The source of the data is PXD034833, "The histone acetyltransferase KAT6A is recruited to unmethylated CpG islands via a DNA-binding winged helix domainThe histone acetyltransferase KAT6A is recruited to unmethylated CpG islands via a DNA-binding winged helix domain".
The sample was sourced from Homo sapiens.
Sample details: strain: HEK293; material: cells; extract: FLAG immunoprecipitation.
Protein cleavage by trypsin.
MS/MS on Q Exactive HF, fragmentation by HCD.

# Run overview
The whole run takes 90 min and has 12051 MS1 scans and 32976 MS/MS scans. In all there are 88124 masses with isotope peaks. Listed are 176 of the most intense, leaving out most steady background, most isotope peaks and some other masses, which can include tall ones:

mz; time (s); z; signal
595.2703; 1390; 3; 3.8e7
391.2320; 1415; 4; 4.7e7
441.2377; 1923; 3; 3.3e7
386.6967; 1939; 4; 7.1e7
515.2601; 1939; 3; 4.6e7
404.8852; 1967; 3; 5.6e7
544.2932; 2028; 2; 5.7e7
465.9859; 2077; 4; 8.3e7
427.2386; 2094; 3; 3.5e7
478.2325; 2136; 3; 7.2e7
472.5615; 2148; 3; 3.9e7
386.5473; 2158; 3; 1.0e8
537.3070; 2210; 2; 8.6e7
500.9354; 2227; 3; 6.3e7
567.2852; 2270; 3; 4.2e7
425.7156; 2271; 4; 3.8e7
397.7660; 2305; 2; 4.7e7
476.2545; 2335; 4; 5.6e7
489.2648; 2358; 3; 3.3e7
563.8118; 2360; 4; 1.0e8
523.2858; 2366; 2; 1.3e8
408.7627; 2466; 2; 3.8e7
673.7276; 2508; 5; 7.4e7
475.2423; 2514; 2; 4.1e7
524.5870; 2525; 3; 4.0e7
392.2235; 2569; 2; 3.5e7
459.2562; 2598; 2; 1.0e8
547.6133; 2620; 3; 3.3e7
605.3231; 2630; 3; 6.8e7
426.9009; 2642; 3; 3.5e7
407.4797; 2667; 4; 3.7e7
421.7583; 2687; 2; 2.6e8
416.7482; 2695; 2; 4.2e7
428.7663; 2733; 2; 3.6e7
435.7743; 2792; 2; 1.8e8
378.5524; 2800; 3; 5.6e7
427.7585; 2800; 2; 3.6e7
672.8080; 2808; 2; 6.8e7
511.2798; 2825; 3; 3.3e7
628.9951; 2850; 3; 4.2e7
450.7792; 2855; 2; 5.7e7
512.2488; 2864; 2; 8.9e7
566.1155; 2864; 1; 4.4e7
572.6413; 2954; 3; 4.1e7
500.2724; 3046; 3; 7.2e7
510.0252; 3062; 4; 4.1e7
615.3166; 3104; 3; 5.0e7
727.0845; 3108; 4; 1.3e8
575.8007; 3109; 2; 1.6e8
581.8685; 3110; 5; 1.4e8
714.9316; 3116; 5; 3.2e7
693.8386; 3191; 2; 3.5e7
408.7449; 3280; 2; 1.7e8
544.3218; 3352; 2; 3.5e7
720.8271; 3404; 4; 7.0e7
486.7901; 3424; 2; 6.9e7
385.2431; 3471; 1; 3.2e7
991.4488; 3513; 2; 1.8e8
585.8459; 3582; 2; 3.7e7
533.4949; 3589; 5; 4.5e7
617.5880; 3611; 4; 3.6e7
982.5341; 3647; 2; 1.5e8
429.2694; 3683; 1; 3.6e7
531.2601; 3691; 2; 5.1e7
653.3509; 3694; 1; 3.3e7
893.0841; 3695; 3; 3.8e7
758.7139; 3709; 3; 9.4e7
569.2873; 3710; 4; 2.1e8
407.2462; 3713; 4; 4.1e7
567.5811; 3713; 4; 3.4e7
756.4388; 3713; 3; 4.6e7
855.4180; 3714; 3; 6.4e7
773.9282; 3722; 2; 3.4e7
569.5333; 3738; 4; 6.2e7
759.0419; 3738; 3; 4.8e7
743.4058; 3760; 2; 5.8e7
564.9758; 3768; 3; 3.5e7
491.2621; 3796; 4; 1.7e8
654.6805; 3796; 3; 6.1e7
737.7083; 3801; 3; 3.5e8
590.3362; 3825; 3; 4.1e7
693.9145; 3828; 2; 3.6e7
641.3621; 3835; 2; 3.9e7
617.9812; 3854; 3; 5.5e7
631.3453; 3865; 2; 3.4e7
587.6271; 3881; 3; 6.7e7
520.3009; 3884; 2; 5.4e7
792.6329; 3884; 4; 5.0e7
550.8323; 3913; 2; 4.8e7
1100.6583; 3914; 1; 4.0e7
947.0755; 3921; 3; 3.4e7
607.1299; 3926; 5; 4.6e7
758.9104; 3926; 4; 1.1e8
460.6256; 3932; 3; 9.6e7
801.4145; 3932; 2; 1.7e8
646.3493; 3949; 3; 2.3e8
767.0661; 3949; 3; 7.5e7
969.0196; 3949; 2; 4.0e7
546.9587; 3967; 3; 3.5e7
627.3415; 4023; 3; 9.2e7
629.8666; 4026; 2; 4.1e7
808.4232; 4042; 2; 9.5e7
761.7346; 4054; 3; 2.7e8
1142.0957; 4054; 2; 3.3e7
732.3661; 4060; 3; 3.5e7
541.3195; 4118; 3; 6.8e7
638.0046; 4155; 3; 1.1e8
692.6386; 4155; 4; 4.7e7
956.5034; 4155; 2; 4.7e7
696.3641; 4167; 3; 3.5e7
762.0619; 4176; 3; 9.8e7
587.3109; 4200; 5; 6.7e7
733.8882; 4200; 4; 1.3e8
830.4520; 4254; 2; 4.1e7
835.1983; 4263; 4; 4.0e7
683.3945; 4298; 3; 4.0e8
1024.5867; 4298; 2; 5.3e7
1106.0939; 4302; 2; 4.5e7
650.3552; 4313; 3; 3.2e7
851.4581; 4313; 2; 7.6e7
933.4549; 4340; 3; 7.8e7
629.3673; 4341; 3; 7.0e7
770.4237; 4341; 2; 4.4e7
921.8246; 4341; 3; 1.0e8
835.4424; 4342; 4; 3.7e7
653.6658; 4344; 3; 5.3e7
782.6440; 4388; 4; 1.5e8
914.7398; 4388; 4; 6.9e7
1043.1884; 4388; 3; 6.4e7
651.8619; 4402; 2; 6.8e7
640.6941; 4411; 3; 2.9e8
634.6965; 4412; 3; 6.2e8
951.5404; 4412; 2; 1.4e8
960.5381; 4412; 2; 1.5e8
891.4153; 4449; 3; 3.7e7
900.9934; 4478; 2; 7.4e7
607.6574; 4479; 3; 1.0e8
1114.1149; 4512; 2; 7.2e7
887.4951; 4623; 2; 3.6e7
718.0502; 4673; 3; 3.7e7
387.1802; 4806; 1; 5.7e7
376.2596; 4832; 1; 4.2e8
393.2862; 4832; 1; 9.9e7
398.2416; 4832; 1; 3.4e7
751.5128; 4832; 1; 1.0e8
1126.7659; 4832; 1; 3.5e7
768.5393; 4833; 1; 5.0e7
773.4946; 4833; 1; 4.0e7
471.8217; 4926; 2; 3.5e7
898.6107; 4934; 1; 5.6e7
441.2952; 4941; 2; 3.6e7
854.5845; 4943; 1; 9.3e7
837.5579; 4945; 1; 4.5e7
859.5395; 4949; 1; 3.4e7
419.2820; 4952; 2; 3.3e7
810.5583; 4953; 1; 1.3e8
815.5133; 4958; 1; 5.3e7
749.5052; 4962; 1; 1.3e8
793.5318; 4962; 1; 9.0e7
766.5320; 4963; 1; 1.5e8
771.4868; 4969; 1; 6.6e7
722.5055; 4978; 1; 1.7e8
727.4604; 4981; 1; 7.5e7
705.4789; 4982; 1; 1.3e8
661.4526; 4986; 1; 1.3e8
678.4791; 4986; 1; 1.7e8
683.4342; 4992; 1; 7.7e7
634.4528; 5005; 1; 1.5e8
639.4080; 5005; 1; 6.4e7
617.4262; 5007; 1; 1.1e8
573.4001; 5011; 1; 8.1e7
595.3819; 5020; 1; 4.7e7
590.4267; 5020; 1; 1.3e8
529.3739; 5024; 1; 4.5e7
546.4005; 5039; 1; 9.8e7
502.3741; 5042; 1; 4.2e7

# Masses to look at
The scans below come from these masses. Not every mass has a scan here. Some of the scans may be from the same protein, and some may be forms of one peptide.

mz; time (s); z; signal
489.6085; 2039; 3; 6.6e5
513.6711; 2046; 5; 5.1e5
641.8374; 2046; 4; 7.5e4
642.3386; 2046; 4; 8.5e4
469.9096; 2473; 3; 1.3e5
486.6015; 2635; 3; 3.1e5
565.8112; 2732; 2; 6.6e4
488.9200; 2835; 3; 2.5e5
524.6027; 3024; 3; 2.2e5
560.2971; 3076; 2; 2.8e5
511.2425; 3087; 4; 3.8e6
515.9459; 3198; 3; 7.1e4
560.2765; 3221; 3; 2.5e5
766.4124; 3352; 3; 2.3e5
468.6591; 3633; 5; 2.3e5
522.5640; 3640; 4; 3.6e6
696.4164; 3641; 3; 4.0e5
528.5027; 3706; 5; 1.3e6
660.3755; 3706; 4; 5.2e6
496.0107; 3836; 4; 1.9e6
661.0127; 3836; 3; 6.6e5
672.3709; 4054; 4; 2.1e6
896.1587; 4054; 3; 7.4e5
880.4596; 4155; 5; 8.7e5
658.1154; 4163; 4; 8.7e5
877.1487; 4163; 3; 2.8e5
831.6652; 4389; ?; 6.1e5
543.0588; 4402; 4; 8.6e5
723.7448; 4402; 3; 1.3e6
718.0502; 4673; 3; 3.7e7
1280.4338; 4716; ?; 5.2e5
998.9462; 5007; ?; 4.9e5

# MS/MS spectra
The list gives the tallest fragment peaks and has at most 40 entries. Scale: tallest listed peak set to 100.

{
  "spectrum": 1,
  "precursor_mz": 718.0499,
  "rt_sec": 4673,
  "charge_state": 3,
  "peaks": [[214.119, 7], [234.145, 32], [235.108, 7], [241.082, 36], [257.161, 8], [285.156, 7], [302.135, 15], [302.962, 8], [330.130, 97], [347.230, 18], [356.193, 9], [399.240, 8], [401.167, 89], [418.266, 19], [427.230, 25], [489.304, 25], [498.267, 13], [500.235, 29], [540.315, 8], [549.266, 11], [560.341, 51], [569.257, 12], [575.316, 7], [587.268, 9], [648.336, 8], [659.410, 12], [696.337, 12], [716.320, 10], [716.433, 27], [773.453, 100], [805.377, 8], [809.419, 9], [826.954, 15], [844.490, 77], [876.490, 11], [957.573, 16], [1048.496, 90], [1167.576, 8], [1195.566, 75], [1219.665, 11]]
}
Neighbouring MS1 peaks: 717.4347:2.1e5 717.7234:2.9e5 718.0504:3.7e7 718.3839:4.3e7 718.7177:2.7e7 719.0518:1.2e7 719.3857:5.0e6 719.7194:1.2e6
Assignment: [Acetyl]-TDAAVSFAKDFLAGGVAAAISK
ID confidence: 0.99
Source protein: ADP/ATP translocase 2 (SLC25A5, P05141)
Annotated peaks: int GGV (214.12), y2 (234.15), int SF (235.11), b2-H2O (241.08), int AGGV (285.16), a3 (302.14), b3 (330.13), y3 (347.23), b4 (401.17), y4 (418.27), y5 (489.30), b5 (500.24), y6 (560.34), b6-H2O (569.26), b6 (587.27), y7 (659.41), b7-H2O (716.32), y8 (716.43), y9 (773.45), b8 (805.38), y17^2 (826.95), y10 (844.49), y18^2 (876.49), y11 (957.57), b10 (1048.50), a11 (1167.58), b11 (1195.57), y13 (1219.67)

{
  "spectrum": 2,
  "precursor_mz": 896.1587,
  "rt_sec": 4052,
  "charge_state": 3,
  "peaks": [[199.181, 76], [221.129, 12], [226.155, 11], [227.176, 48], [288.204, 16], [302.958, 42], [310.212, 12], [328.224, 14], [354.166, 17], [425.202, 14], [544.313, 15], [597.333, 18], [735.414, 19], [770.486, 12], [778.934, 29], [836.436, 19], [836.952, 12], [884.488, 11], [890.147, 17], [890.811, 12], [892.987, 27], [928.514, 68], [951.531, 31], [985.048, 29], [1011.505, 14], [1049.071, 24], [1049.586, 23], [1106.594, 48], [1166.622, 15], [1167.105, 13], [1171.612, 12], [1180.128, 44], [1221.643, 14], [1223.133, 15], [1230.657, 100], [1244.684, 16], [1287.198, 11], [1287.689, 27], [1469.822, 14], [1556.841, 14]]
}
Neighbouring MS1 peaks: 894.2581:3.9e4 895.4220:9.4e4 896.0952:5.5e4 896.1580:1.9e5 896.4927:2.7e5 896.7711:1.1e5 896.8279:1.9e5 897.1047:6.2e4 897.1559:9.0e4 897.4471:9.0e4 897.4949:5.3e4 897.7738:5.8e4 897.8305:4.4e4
Assignment: ILTFDQLALDSPKGC[Carbamidomethyl]GTVLLSGPRK
ID confidence: 0.99
Source protein: Large ribosomal subunit protein eL18 (RPL18, Q07020)
Annotated peaks: a2 (199.18), int PK (226.16), b2 (227.18), b3-H2O (310.21), b3 (328.22), y5 (544.31), y14^2 (735.41), y7 (770.49), y15^2 (778.93), y16^2 (836.44), b8-H2O (884.49), prec-H2O^3 (890.15), y17^2 (892.99), y18^2 (928.51), y19^2 (985.05), y20^2 (1049.07), y21^2 (1106.59), y22-NH3^2 (1171.61), y22^2 (1180.13), y23-H2O^2 (1221.64), y23^2 (1230.66), y12 (1244.68), y24^2 (1287.20), y24^2+i (1287.69), y14 (1469.82), y15 (1556.84)

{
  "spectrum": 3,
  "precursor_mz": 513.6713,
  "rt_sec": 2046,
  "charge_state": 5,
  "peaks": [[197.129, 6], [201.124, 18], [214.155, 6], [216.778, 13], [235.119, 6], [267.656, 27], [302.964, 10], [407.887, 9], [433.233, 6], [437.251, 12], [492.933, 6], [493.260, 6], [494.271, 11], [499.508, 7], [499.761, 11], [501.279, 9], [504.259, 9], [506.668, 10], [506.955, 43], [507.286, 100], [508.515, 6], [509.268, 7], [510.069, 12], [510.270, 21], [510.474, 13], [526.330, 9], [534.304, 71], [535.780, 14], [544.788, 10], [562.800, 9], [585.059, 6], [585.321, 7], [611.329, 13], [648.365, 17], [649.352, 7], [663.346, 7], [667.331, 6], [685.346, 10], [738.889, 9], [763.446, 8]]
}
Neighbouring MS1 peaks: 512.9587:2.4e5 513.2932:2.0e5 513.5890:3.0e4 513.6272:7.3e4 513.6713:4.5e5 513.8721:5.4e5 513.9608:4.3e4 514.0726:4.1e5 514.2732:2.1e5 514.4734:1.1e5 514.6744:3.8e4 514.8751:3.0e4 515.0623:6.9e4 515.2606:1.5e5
Assignment: EVYRHFGKAPGTPHSHTKPYVR
ID confidence: 0.90
Source protein: Large ribosomal subunit protein eL18 (RPL18, Q07020)
Annotated peaks: a2 (201.12), int PH (235.12), y4^2 (267.66), y10^3 (407.89), y3 (437.25), y13^3 (492.93), y8^2 (494.27), b8^2 (509.27), prec-H2O^5 (510.07), prec-NH3^5 (510.27), prec-NH3^5+i (510.47), y4 (534.30), b9-H2O^2 (535.78), b9^2 (544.79), y9^2 (562.80), y10^2 (611.33), b12-H2O^2 (663.35), b5-H2O (667.33), b5 (685.35), y13^2 (738.89), y6 (763.45)

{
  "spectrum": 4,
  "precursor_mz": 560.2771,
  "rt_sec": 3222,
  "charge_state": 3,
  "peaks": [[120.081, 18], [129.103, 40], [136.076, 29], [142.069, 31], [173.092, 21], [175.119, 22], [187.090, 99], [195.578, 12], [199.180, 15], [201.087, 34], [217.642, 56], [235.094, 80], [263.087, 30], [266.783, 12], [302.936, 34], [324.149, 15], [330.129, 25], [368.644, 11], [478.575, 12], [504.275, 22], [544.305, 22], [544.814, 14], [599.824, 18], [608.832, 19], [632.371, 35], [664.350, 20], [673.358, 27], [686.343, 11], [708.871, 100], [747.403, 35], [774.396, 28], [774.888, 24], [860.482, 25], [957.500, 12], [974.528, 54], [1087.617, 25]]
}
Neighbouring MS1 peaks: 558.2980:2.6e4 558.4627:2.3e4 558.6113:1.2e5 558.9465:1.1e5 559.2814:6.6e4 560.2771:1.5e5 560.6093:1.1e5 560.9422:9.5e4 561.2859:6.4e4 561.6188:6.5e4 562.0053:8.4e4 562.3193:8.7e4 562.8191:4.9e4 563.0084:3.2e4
Assignment: MMAEELNLDKETVR
ID confidence: 0.99
Source protein: Protein GVQW3 (GVQW3, Q3ZCU0)
Annotated peaks: int AE-CO (173.09), y1 (175.12), int AE (201.09), a2 (235.09), b2 (263.09), int AEE (330.13), y4 (504.28), y9^2 (544.31), y10-H2O^2 (599.82), y10^2 (608.83), y5 (632.37), y11-H2O^2 (664.35), y11^2 (673.36), y12^2 (708.87), y6 (747.40), y13^2 (774.40), y7 (860.48), y8-NH3 (957.50), y8 (974.53), y9 (1087.62)

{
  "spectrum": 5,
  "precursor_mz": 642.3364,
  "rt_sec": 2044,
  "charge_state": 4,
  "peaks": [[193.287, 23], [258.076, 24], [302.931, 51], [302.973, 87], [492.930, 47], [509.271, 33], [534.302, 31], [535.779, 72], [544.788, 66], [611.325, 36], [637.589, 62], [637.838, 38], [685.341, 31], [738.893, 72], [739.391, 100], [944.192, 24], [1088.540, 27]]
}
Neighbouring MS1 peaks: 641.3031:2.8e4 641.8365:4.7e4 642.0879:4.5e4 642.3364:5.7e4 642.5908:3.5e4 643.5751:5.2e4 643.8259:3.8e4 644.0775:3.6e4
Assignment: EVYRHFGKAPGTPHSHTKPYVR as its M+2 isotope
ID confidence: 0.60
Source protein: Large ribosomal subunit protein eL18 (RPL18, Q07020), if the peptide is right
Annotated peaks: y13^3 (492.93), b8^2 (509.27), y4 (534.30), b9-H2O^2 (535.78), b9^2 (544.79), y10^2 (611.33), prec-NH3^4 (637.59), prec-NH3^4+i (637.84), b5 (685.34), y13^2 (738.89), y13^2+i (739.39)

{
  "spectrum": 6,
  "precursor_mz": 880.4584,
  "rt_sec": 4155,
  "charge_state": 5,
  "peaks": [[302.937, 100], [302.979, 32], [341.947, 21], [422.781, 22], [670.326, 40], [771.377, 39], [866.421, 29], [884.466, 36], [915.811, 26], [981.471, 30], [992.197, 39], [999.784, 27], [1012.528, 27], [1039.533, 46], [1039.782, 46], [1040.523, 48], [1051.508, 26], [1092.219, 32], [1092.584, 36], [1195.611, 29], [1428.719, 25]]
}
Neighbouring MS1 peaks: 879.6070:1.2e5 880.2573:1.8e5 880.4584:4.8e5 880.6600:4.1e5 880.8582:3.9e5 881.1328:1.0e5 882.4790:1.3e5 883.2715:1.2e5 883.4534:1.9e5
Assignment: LQGEMAHIQVGQMTQAGLLEHLKLENVSLSQQLTETQHR as its M+2 isotope
ID confidence: 0.55
Source protein: Golgin subfamily A member 3 (GOLGA3, Q08378), if the peptide is right
Annotated peaks: y5 (670.33), y6 (771.38), y7 (884.47), y8 (1012.53), y20^2 (1195.61)

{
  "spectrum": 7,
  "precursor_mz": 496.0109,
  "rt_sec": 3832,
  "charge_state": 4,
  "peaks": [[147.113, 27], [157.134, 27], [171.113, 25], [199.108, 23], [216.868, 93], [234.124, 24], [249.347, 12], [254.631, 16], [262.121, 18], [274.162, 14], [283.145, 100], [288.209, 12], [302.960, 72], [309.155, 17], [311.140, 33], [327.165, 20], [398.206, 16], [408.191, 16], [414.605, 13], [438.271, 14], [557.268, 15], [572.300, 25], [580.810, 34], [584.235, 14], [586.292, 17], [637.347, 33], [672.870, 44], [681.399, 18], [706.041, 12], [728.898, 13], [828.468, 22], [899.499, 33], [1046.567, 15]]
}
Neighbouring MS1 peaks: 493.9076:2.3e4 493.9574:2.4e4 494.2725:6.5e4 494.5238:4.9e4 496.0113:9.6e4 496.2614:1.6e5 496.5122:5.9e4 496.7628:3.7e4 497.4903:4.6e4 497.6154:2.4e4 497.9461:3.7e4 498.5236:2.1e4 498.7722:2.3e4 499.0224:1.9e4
Assignment: YFPTQALNFAFKDKYK
ID confidence: 0.99
Source protein: ADP/ATP translocase 2 (SLC25A5, P05141) (or a close relative)
Annotated peaks: y1 (147.11), int PT-CO (171.11), int PT (199.11), int NF-CO (234.12), int NF (262.12), a2 (283.15), int PTQ-H2O (309.16), b2 (311.14), int PTQ (327.17), int PTQA (398.21), b3 (408.19), y3 (438.27), y9-NH3^2 (572.30), y9^2 (580.81), y10^2 (637.35), y11^2 (672.87), y5 (681.40), y6 (828.47), y7 (899.50), y8 (1046.57)

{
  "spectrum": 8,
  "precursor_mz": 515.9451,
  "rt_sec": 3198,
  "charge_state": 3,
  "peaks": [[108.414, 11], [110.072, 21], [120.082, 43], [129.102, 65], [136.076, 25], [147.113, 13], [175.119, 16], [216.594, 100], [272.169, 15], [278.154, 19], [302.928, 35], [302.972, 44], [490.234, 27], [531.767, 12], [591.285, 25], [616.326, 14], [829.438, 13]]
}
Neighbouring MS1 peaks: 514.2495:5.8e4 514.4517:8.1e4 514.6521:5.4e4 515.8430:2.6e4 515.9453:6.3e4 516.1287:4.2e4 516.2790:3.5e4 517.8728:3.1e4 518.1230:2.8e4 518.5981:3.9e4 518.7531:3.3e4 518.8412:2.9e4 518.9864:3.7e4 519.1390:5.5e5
Assignment: KVIELTGDVTPDMK
ID confidence: 0.90
Source protein: Activating signal cointegrator 1 complex subunit 3 (ASCC3, Q8N3C0)
Annotated peaks: y1-H2O (129.10), y1 (147.11), y2 (278.15), y4 (490.23), y5 (591.29)

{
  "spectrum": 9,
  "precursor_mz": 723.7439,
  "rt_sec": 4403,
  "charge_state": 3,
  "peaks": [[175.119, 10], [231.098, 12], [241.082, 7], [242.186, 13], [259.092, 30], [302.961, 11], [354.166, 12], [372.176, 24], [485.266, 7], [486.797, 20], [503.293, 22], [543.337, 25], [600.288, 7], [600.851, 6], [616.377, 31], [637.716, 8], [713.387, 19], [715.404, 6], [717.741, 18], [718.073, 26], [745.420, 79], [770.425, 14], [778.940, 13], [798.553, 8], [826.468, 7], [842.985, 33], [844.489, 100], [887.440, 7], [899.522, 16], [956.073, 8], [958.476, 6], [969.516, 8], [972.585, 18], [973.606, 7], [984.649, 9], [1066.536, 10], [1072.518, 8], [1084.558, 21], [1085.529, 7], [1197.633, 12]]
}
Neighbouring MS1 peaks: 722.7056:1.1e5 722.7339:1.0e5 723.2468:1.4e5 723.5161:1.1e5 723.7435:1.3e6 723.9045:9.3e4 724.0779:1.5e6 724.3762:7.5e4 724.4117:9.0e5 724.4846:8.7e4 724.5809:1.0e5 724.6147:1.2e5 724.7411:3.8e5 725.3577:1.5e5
Assignment: EELLKQLDDLKVELSQLR
ID confidence: 0.99
Source protein: Large ribosomal subunit protein uL29 (RPL35, P42766)
Annotated peaks: y1 (175.12), a2 (231.10), b2-H2O (241.08), int LK (242.19), b2 (259.09), b3-H2O (354.17), b3 (372.18), b4 (485.27), y8^2 (486.80), y4 (503.29), y9^2 (543.34), y10^2 (600.85), y5 (616.38), y16^3 (637.72), prec-H2O^3 (717.74), prec-NH3^3 (718.07), y6 (745.42), y13-NH3^2 (770.43), y13^2 (778.94), y14^2 (842.99), y7 (844.49), y15^2 (899.52), y16^2 (956.07), b8 (969.52), y8 (972.59), b9-H2O (1066.54), b9 (1084.56), b10 (1197.63)

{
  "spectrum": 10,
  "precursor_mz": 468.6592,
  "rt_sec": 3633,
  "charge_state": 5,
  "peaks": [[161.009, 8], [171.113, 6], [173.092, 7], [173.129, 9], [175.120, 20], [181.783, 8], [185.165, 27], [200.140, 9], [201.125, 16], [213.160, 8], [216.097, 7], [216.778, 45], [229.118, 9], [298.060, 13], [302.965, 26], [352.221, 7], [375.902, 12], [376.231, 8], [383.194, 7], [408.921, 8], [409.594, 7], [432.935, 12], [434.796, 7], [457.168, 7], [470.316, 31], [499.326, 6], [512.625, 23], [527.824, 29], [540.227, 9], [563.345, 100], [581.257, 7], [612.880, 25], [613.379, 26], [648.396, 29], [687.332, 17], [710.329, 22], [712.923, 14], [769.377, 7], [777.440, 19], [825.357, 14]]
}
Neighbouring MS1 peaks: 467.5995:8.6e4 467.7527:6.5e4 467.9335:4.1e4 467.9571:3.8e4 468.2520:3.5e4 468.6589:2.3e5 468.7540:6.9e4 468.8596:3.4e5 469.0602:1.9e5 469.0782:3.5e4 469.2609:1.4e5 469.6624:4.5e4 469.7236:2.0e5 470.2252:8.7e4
Assignment: VLNTGSDVEEAVADALKKPARR
ID confidence: 0.99
Source protein: CLIP-associating protein 2 (CLASP2, O75122)
Annotated peaks: int AV (171.11), y1 (175.12), a2 (185.17), int VE-CO (201.13), b2 (213.16), int NT (216.10), int VE (229.12), y9^3 (352.22), y10^3 (375.90), y11^3 (408.92), y7^2 (434.80), y8^2 (470.32), y9^2 (527.82), y10^2 (563.35), y11^2 (612.88), y11^2+i (613.38), y12^2 (648.40), b7 (687.33), y13^2 (712.92), b8-NH3 (769.38), y14^2 (777.44)

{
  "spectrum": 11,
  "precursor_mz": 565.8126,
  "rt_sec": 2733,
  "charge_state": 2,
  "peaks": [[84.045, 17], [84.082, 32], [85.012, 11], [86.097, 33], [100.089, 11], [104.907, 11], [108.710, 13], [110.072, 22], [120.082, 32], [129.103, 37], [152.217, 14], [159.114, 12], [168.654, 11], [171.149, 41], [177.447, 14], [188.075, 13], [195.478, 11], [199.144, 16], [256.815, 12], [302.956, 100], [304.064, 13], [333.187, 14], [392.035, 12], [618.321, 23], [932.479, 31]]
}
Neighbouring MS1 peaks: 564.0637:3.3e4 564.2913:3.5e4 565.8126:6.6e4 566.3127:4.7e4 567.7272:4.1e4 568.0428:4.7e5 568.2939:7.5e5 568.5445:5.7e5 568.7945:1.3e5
Assignment: VVSVQLGDGTR
ID confidence: 0.90
Source protein: Zinc finger protein 687 (ZNF687, Q8N1G0)
Annotated peaks: imm Q-NH3 (84.05), imm L/I (86.10), a2 (171.15), b2 (199.14), y3 (333.19), y6 (618.32), y9 (932.48)

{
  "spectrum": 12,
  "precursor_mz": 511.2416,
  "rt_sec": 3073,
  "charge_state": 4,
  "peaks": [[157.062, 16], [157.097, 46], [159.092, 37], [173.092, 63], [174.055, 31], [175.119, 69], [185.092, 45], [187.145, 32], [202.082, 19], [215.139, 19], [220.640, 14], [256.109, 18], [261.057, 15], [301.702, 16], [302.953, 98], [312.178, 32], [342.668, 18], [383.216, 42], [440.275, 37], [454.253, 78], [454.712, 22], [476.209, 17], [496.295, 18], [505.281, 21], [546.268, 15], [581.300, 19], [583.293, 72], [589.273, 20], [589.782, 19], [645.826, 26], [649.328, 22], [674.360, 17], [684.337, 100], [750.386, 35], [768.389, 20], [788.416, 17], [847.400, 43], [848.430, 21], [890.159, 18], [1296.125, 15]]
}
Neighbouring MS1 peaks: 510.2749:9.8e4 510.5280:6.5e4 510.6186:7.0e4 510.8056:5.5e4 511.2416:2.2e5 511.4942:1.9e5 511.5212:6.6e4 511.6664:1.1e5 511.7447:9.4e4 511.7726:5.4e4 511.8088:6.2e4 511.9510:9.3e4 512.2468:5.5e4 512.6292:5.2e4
Assignment: SPGPSHPTFWTYTEAAHR
ID confidence: 0.99
Source protein: Helicase SRCAP (SRCAP, Q6ZRS2)
Annotated peaks: a2 (157.10), imm W (159.09), y1 (175.12), b2 (185.09), y2 (312.18), y6^2 (342.67), y3 (383.22), y4 (454.25), b9^2 (454.71), y5 (583.29), b11-H2O^2 (589.27), y6 (684.34), y7 (847.40)

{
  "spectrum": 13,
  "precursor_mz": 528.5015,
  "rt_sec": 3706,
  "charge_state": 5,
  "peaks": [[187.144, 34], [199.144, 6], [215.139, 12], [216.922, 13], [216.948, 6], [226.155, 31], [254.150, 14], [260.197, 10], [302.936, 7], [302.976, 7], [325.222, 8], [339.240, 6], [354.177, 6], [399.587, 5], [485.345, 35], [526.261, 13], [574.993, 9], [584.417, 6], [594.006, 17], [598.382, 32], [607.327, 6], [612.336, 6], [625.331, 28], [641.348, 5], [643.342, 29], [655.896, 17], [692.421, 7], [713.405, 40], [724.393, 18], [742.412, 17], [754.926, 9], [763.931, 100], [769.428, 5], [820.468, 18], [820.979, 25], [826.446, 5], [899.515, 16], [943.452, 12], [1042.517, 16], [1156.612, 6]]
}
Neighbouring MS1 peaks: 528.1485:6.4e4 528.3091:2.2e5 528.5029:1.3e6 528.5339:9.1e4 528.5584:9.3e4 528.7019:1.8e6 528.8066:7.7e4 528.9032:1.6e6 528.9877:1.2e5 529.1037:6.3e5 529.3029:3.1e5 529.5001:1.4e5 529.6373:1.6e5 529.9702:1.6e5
Assignment: ENKTAVVVGTITDDVRVQEVPKLK
ID confidence: 0.90
Source protein: Large ribosomal subunit protein eL18 (RPL18, Q07020)
Annotated peaks: int TI-CO (187.14), int VV (199.14), int TI (215.14), int PK (226.16), y2 (260.20), int VPK (325.22), int PKL (339.24), b3-H2O (354.18), y4 (485.35), b5-H2O (526.26), y5 (584.42), y10^2 (598.38), b6-H2O (625.33), b6 (643.34), y11^2 (655.90), y12^2 (713.41), b7-H2O (724.39), b7 (742.41), y13-H2O^2 (754.93), y13^2 (763.93), y14^2 (820.47), y16^2 (899.52)

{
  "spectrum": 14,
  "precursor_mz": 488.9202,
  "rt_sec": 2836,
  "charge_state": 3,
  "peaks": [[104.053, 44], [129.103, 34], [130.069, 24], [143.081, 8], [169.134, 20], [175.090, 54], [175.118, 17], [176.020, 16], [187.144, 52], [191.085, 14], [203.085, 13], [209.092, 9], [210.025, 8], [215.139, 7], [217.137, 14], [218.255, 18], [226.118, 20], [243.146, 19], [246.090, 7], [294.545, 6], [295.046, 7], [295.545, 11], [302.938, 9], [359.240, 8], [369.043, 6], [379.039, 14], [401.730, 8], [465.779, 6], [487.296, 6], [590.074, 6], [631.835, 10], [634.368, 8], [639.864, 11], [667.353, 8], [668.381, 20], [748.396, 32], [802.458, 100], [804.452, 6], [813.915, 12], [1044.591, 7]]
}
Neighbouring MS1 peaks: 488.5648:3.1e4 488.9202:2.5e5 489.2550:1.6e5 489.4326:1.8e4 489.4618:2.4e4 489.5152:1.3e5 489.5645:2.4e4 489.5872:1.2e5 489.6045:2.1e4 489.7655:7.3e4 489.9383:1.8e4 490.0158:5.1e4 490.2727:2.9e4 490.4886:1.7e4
Assignment: MASMNKPAFQAIR
ID confidence: 0.99
Source protein: Activating signal cointegrator 1 complex subunit 3 (ASCC3, Q8N3C0)
Annotated peaks: imm M (104.05), a2 (175.09), y1 (175.12), b2 (203.09), int NK (243.15), int MN (246.09), y3 (359.24), y7^2 (401.73), y8^2 (465.78), y4 (487.30), y11^2 (631.84), y5 (634.37), y12^2 (667.35), y7 (802.46), y9 (1044.59)

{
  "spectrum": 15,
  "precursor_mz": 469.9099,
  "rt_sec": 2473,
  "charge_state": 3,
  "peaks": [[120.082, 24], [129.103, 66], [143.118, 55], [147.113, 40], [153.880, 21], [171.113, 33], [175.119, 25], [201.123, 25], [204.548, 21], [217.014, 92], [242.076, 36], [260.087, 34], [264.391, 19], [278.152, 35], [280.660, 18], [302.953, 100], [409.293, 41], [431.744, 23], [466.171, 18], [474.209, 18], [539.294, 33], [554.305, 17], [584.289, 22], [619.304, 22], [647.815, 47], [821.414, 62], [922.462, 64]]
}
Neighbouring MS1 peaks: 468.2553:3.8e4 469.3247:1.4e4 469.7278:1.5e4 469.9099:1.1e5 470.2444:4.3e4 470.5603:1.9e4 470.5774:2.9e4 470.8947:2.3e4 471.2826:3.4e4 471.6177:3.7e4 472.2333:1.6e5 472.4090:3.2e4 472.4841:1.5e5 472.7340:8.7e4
Assignment: LGSDLTSAQKEMK
ID confidence: 0.99
Source protein: Golgin subfamily A member 3 (GOLGA3, Q08378)
Annotated peaks: y1-H2O (129.10), a2 (143.12), y1 (147.11), b2 (171.11), int GSD-H2O (242.08), int GSD (260.09), y2 (278.15), y11^2 (619.30), y12^2 (647.82), y7 (821.41), y8 (922.46)

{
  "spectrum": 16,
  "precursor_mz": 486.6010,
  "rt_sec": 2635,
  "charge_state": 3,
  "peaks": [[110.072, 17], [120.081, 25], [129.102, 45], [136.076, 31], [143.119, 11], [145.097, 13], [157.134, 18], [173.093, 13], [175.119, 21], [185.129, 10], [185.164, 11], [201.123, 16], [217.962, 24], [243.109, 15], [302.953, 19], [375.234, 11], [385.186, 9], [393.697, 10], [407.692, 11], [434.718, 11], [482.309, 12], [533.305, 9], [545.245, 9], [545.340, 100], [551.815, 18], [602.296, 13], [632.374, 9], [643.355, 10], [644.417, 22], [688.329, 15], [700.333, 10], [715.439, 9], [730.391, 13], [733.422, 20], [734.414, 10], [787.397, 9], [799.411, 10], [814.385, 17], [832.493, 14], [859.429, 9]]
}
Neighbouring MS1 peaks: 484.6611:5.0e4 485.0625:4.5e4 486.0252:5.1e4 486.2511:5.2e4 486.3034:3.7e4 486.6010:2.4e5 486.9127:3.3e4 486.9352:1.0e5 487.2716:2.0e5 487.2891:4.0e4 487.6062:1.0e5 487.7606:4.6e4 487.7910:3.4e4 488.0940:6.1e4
Assignment: HKAYENAVGILSR
ID confidence: 0.90
Source protein: Golgin subfamily A member 3 (GOLGA3, Q08378)
Annotated peaks: imm H (110.07), imm Y (136.08), y1 (175.12), y3 (375.23), b7^2 (407.69), y5 (545.34), y6 (644.42), y7 (715.44), b7 (814.39)

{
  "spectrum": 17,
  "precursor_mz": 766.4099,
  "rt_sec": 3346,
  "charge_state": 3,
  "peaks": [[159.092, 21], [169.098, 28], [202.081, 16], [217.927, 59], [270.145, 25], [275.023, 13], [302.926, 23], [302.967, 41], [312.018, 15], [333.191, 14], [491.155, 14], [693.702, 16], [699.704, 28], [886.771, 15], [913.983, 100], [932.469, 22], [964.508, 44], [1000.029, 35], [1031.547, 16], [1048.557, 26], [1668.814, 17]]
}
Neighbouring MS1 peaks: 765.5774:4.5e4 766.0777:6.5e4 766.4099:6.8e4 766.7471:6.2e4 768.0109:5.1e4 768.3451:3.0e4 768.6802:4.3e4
Assignment: LSPATPTSEGPKVVSVQLGDGTR as its M+1 isotope
ID confidence: 0.90
Source protein: Zinc finger protein 687 (ZNF687, Q8N1G0)
Annotated peaks: int PA (169.10), int PAT (270.15), y3 (333.19), y18^2 (913.98), y9 (932.47), y19^2 (964.51), y20^2 (1000.03), y10 (1031.55), y21^2 (1048.56)

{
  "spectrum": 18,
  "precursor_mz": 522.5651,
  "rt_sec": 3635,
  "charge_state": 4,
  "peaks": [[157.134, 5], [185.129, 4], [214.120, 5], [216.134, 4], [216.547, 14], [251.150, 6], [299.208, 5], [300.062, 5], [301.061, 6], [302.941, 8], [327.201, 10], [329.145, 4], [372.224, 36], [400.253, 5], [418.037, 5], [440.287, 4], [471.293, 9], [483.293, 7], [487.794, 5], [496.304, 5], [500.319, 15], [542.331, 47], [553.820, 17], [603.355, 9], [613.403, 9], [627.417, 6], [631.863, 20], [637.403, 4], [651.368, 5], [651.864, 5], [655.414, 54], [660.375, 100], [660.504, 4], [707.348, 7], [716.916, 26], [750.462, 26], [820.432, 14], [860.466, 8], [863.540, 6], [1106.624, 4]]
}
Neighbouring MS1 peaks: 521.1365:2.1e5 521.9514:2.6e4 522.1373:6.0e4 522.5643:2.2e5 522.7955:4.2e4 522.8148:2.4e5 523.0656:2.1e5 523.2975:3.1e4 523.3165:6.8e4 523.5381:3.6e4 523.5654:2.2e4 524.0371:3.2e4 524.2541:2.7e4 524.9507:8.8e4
Assignment: SKLAAAILGGVDQIHIKPGAK
ID confidence: 0.99
Source protein: rRNA 2'-O-methyltransferase fibrillarin (FBL, P22087)
Annotated peaks: int LA-CO (157.13), int LA (185.13), int AAA (214.12), b2 (216.13), int IH (251.15), int LAAA (327.20), int GGVD (329.15), y4 (372.22), b4 (400.25), b5 (471.29), y5-NH3 (483.29), y9-NH3^2 (487.79), y9^2 (496.30), y5 (500.32), b6 (542.33), y10^2 (553.82), y11^2 (603.36), y6 (613.40), a7 (627.42), y12^2 (631.86), b7-H2O (637.40), y13-H2O^2 (651.37), y13-NH3^2 (651.86), b7 (655.41), y13^2 (660.38), y14^2 (716.92), y7 (750.46), y8 (863.54), y10 (1106.62)

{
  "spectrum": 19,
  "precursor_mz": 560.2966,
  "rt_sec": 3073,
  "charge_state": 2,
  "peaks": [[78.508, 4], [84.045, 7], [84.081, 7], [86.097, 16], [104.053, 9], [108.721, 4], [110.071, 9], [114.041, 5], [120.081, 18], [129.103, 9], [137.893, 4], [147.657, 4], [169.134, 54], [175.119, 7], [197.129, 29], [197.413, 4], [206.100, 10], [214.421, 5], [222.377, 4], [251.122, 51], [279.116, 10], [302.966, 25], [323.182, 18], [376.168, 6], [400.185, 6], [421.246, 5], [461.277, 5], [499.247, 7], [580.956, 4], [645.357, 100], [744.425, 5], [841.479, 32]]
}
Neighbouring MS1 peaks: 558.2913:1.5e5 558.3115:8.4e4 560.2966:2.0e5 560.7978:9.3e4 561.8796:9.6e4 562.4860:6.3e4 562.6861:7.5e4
Assignment: MFPVPSSQVK
ID confidence: 0.90
Source protein: A-kinase anchor protein 11 (AKAP11, Q9UKA4)
Annotated peaks: imm Q-NH3 (84.05), imm K-NH3 (84.08), imm M (104.05), imm F (120.08), y1-H2O (129.10), int PV-CO (169.13), int PV (197.13), a2 (251.12), b2 (279.12), y6^2 (323.18), b3 (376.17), int PSSQ (400.19), y8^2 (421.25), y4 (461.28), int PSSQV (499.25), y6 (645.36), y7 (744.43), y8 (841.48)

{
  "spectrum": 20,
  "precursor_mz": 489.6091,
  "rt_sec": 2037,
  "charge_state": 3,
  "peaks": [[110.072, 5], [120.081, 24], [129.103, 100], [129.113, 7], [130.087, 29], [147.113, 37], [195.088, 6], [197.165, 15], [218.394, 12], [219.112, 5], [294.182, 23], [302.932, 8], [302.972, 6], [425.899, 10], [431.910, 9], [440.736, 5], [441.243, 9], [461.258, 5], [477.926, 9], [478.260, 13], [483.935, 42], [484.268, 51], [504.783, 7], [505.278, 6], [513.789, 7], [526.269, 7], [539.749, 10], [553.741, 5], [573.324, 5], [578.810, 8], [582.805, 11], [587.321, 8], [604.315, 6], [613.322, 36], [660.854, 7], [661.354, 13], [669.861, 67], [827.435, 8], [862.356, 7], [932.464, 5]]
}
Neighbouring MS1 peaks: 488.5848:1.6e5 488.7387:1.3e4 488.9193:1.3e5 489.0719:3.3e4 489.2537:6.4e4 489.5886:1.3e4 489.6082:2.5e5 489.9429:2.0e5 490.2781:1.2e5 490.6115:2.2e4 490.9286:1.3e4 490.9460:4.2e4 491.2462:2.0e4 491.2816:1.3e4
Assignment: KIARDEGGKAFFK
ID confidence: 0.99
Source protein: ADP/ATP translocase 2 (SLC25A5, P05141)
Annotated peaks: imm F (120.08), y1-H2O (129.10), imm R (129.11), y1-NH3 (130.09), y1 (147.11), int AF (219.11), y2 (294.18), y3 (441.24), prec-NH3^3 (483.94), prec-NH3^3+i (484.27), b10-H2O^2 (504.78), b10-NH3^2 (505.28), b10^2 (513.79), b11-NH3^2 (578.81), b11^2 (587.32), y11-H2O^2 (604.32), y11^2 (613.32), b12^2 (660.85), y12-NH3^2 (661.35), y12^2 (669.86), b8 (827.44)

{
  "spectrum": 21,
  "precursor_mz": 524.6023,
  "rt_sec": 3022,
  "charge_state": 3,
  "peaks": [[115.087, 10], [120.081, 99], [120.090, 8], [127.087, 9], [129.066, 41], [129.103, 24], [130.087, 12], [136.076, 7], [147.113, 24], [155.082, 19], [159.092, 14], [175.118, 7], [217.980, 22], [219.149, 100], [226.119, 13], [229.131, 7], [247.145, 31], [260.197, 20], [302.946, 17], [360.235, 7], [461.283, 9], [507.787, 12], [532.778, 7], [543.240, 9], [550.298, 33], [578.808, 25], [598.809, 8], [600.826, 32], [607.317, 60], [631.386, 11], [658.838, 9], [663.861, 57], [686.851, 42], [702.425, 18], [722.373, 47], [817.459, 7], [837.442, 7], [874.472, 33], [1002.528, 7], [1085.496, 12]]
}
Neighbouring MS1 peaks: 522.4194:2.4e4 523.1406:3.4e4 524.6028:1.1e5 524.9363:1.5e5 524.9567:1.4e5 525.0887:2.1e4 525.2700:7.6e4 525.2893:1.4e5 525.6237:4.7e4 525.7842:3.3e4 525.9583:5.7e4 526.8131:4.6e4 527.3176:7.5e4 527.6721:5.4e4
Assignment: GAAGDWGERANQVLK
ID confidence: 0.99
Source protein: Nucleolar and coiled-body phosphoprotein 1 (NOLC1, Q14978)
Annotated peaks: b2 (129.07), y1-H2O (129.10), y1-NH3 (130.09), y1 (147.11), imm W (159.09), y2 (260.20), y9^2 (507.79), b11^2 (543.24), y10^2 (600.83), y12^2 (686.85), y13^2 (722.37)

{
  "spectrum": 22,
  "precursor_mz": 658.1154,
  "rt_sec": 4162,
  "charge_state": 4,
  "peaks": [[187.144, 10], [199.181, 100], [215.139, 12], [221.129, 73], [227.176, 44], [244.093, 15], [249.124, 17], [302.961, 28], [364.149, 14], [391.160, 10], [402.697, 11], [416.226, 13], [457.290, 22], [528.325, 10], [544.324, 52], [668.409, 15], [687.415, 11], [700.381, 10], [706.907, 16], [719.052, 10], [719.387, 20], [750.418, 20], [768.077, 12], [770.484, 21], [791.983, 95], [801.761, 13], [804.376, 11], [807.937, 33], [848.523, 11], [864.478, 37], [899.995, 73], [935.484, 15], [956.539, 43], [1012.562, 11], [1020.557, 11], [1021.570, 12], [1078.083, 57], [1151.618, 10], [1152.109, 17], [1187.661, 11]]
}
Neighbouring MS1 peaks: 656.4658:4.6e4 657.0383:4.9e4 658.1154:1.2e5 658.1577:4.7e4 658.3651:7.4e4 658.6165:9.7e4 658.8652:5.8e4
Relative to scan 2, this peptide measures about 57.02 Da lighter. Shared peaks include that scan's b2, y5 and y7. Moved by the same mass, divided by the ion's charge: that scan's y12 to 1187.66, y14^2 to 706.91, y16^2 to 807.94, y17^2 to 864.48, y18^2 to 900.00.
Assignment: ILTFDQLALDSPKGCGTVLLSGPRK
ID confidence: 0.99
Source protein: Large ribosomal subunit protein eL18 (RPL18, Q07020)
Annotated peaks: int LT-CO (187.14), a2 (199.18), int LT (215.14), int TF-CO (221.13), b2 (227.18), int DQ (244.09), int TF (249.12), int TFD (364.15), int FDQ (391.16), y4 (457.29), y5 (544.32), y14^2 (706.91), y21^3 (719.05), y21^3+i (719.39), b14^2 (750.42), y22^3 (768.08), y7 (770.48), y23^3 (801.76), y16^2 (807.94), y17^2 (864.48), y18^2 (900.00), y19^2 (956.54), y20^2 (1020.56), y21^2 (1078.08), y22^2 (1151.62), y12 (1187.66)

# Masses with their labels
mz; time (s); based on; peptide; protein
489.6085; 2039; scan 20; KIARDEGGKAFFK; SLC25A5
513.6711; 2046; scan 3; EVYRHFGKAPGTPHSHTKPYVR; RPL18
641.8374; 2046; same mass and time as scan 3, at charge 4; EVYRHFGKAPGTPHSHTKPYVR; RPL18
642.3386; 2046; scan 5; EVYRHFGKAPGTPHSHTKPYVR as its M+2 isotope (uncertain); RPL18, if the peptide is right
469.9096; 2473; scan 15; LGSDLTSAQKEMK; GOLGA3
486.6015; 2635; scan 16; HKAYENAVGILSR; GOLGA3
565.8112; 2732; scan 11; VVSVQLGDGTR; ZNF687
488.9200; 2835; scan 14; MASMNKPAFQAIR; ASCC3
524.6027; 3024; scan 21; GAAGDWGERANQVLK; NOLC1
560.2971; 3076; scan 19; MFPVPSSQVK; AKAP11
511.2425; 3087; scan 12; SPGPSHPTFWTYTEAAHR; SRCAP
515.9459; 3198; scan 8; KVIELTGDVTPDMK; ASCC3
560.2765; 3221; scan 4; MMAEELNLDKETVR; GVQW3
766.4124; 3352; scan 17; LSPATPTSEGPKVVSVQLGDGTR as its M+1 isotope; ZNF687
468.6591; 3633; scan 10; VLNTGSDVEEAVADALKKPARR; CLASP2
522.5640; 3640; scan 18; SKLAAAILGGVDQIHIKPGAK; FBL
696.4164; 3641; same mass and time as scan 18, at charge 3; SKLAAAILGGVDQIHIKPGAK; FBL
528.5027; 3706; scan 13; ENKTAVVVGTITDDVRVQEVPKLK; RPL18
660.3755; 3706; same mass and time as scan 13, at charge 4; ENKTAVVVGTITDDVRVQEVPKLK; RPL18
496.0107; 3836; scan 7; YFPTQALNFAFKDKYK; SLC25A5 (or a close relative)
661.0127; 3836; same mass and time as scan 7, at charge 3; YFPTQALNFAFKDKYK; SLC25A5 (or a close relative)
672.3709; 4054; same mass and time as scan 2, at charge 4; ILTFDQLALDSPKGC[Carbamidomethyl]GTVLLSGPRK; RPL18
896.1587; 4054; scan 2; ILTFDQLALDSPKGC[Carbamidomethyl]GTVLLSGPRK; RPL18
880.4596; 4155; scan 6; LQGEMAHIQVGQMTQAGLLEHLKLENVSLSQQLTETQHR as its M+2 isotope (uncertain); GOLGA3, if the peptide is right
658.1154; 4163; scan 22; ILTFDQLALDSPKGCGTVLLSGPRK; RPL18
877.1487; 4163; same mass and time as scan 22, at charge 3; ILTFDQLALDSPKGCGTVLLSGPRK; RPL18
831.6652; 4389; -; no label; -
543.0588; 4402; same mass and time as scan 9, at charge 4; EELLKQLDDLKVELSQLR; RPL35
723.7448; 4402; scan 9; EELLKQLDDLKVELSQLR; RPL35
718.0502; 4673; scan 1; [Acetyl]-TDAAVSFAKDFLAGGVAAAISK; SLC25A5
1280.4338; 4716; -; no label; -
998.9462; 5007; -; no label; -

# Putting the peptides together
- Scans 1, 7 and 20: 3 peptides of ADP/ATP translocase 2 (SLC25A5, P05141). These scans cover residues 2-23, 81-96 and 260-272 of its 298 residues. 1 of the peptides could also come from a close relative.
- Scans 2, 3, 13 and 22: 3 peptides of Large ribosomal subunit protein eL18 (RPL18, Q07020). These scans cover residues 76-99, 120-144 and 147-168 of its 188 residues. Scan 5 may belong here too.
- Scans 8 and 14: 2 peptides of Activating signal cointegrator 1 complex subunit 3 (ASCC3, Q8N3C0). These scans cover residues 1403-1416 and 1538-1550 of its 2202 residues.
- Scans 11 and 17: 2 peptides of Zinc finger protein 687 (ZNF687, Q8N1G0). These scans cover residues 373-395 of its 1237 residues.
- Scans 15 and 16: 2 peptides of Golgin subfamily A member 3 (GOLGA3, Q08378). These scans cover residues 981-993 and 996-1008 of its 1498 residues. Scan 6 may belong here too.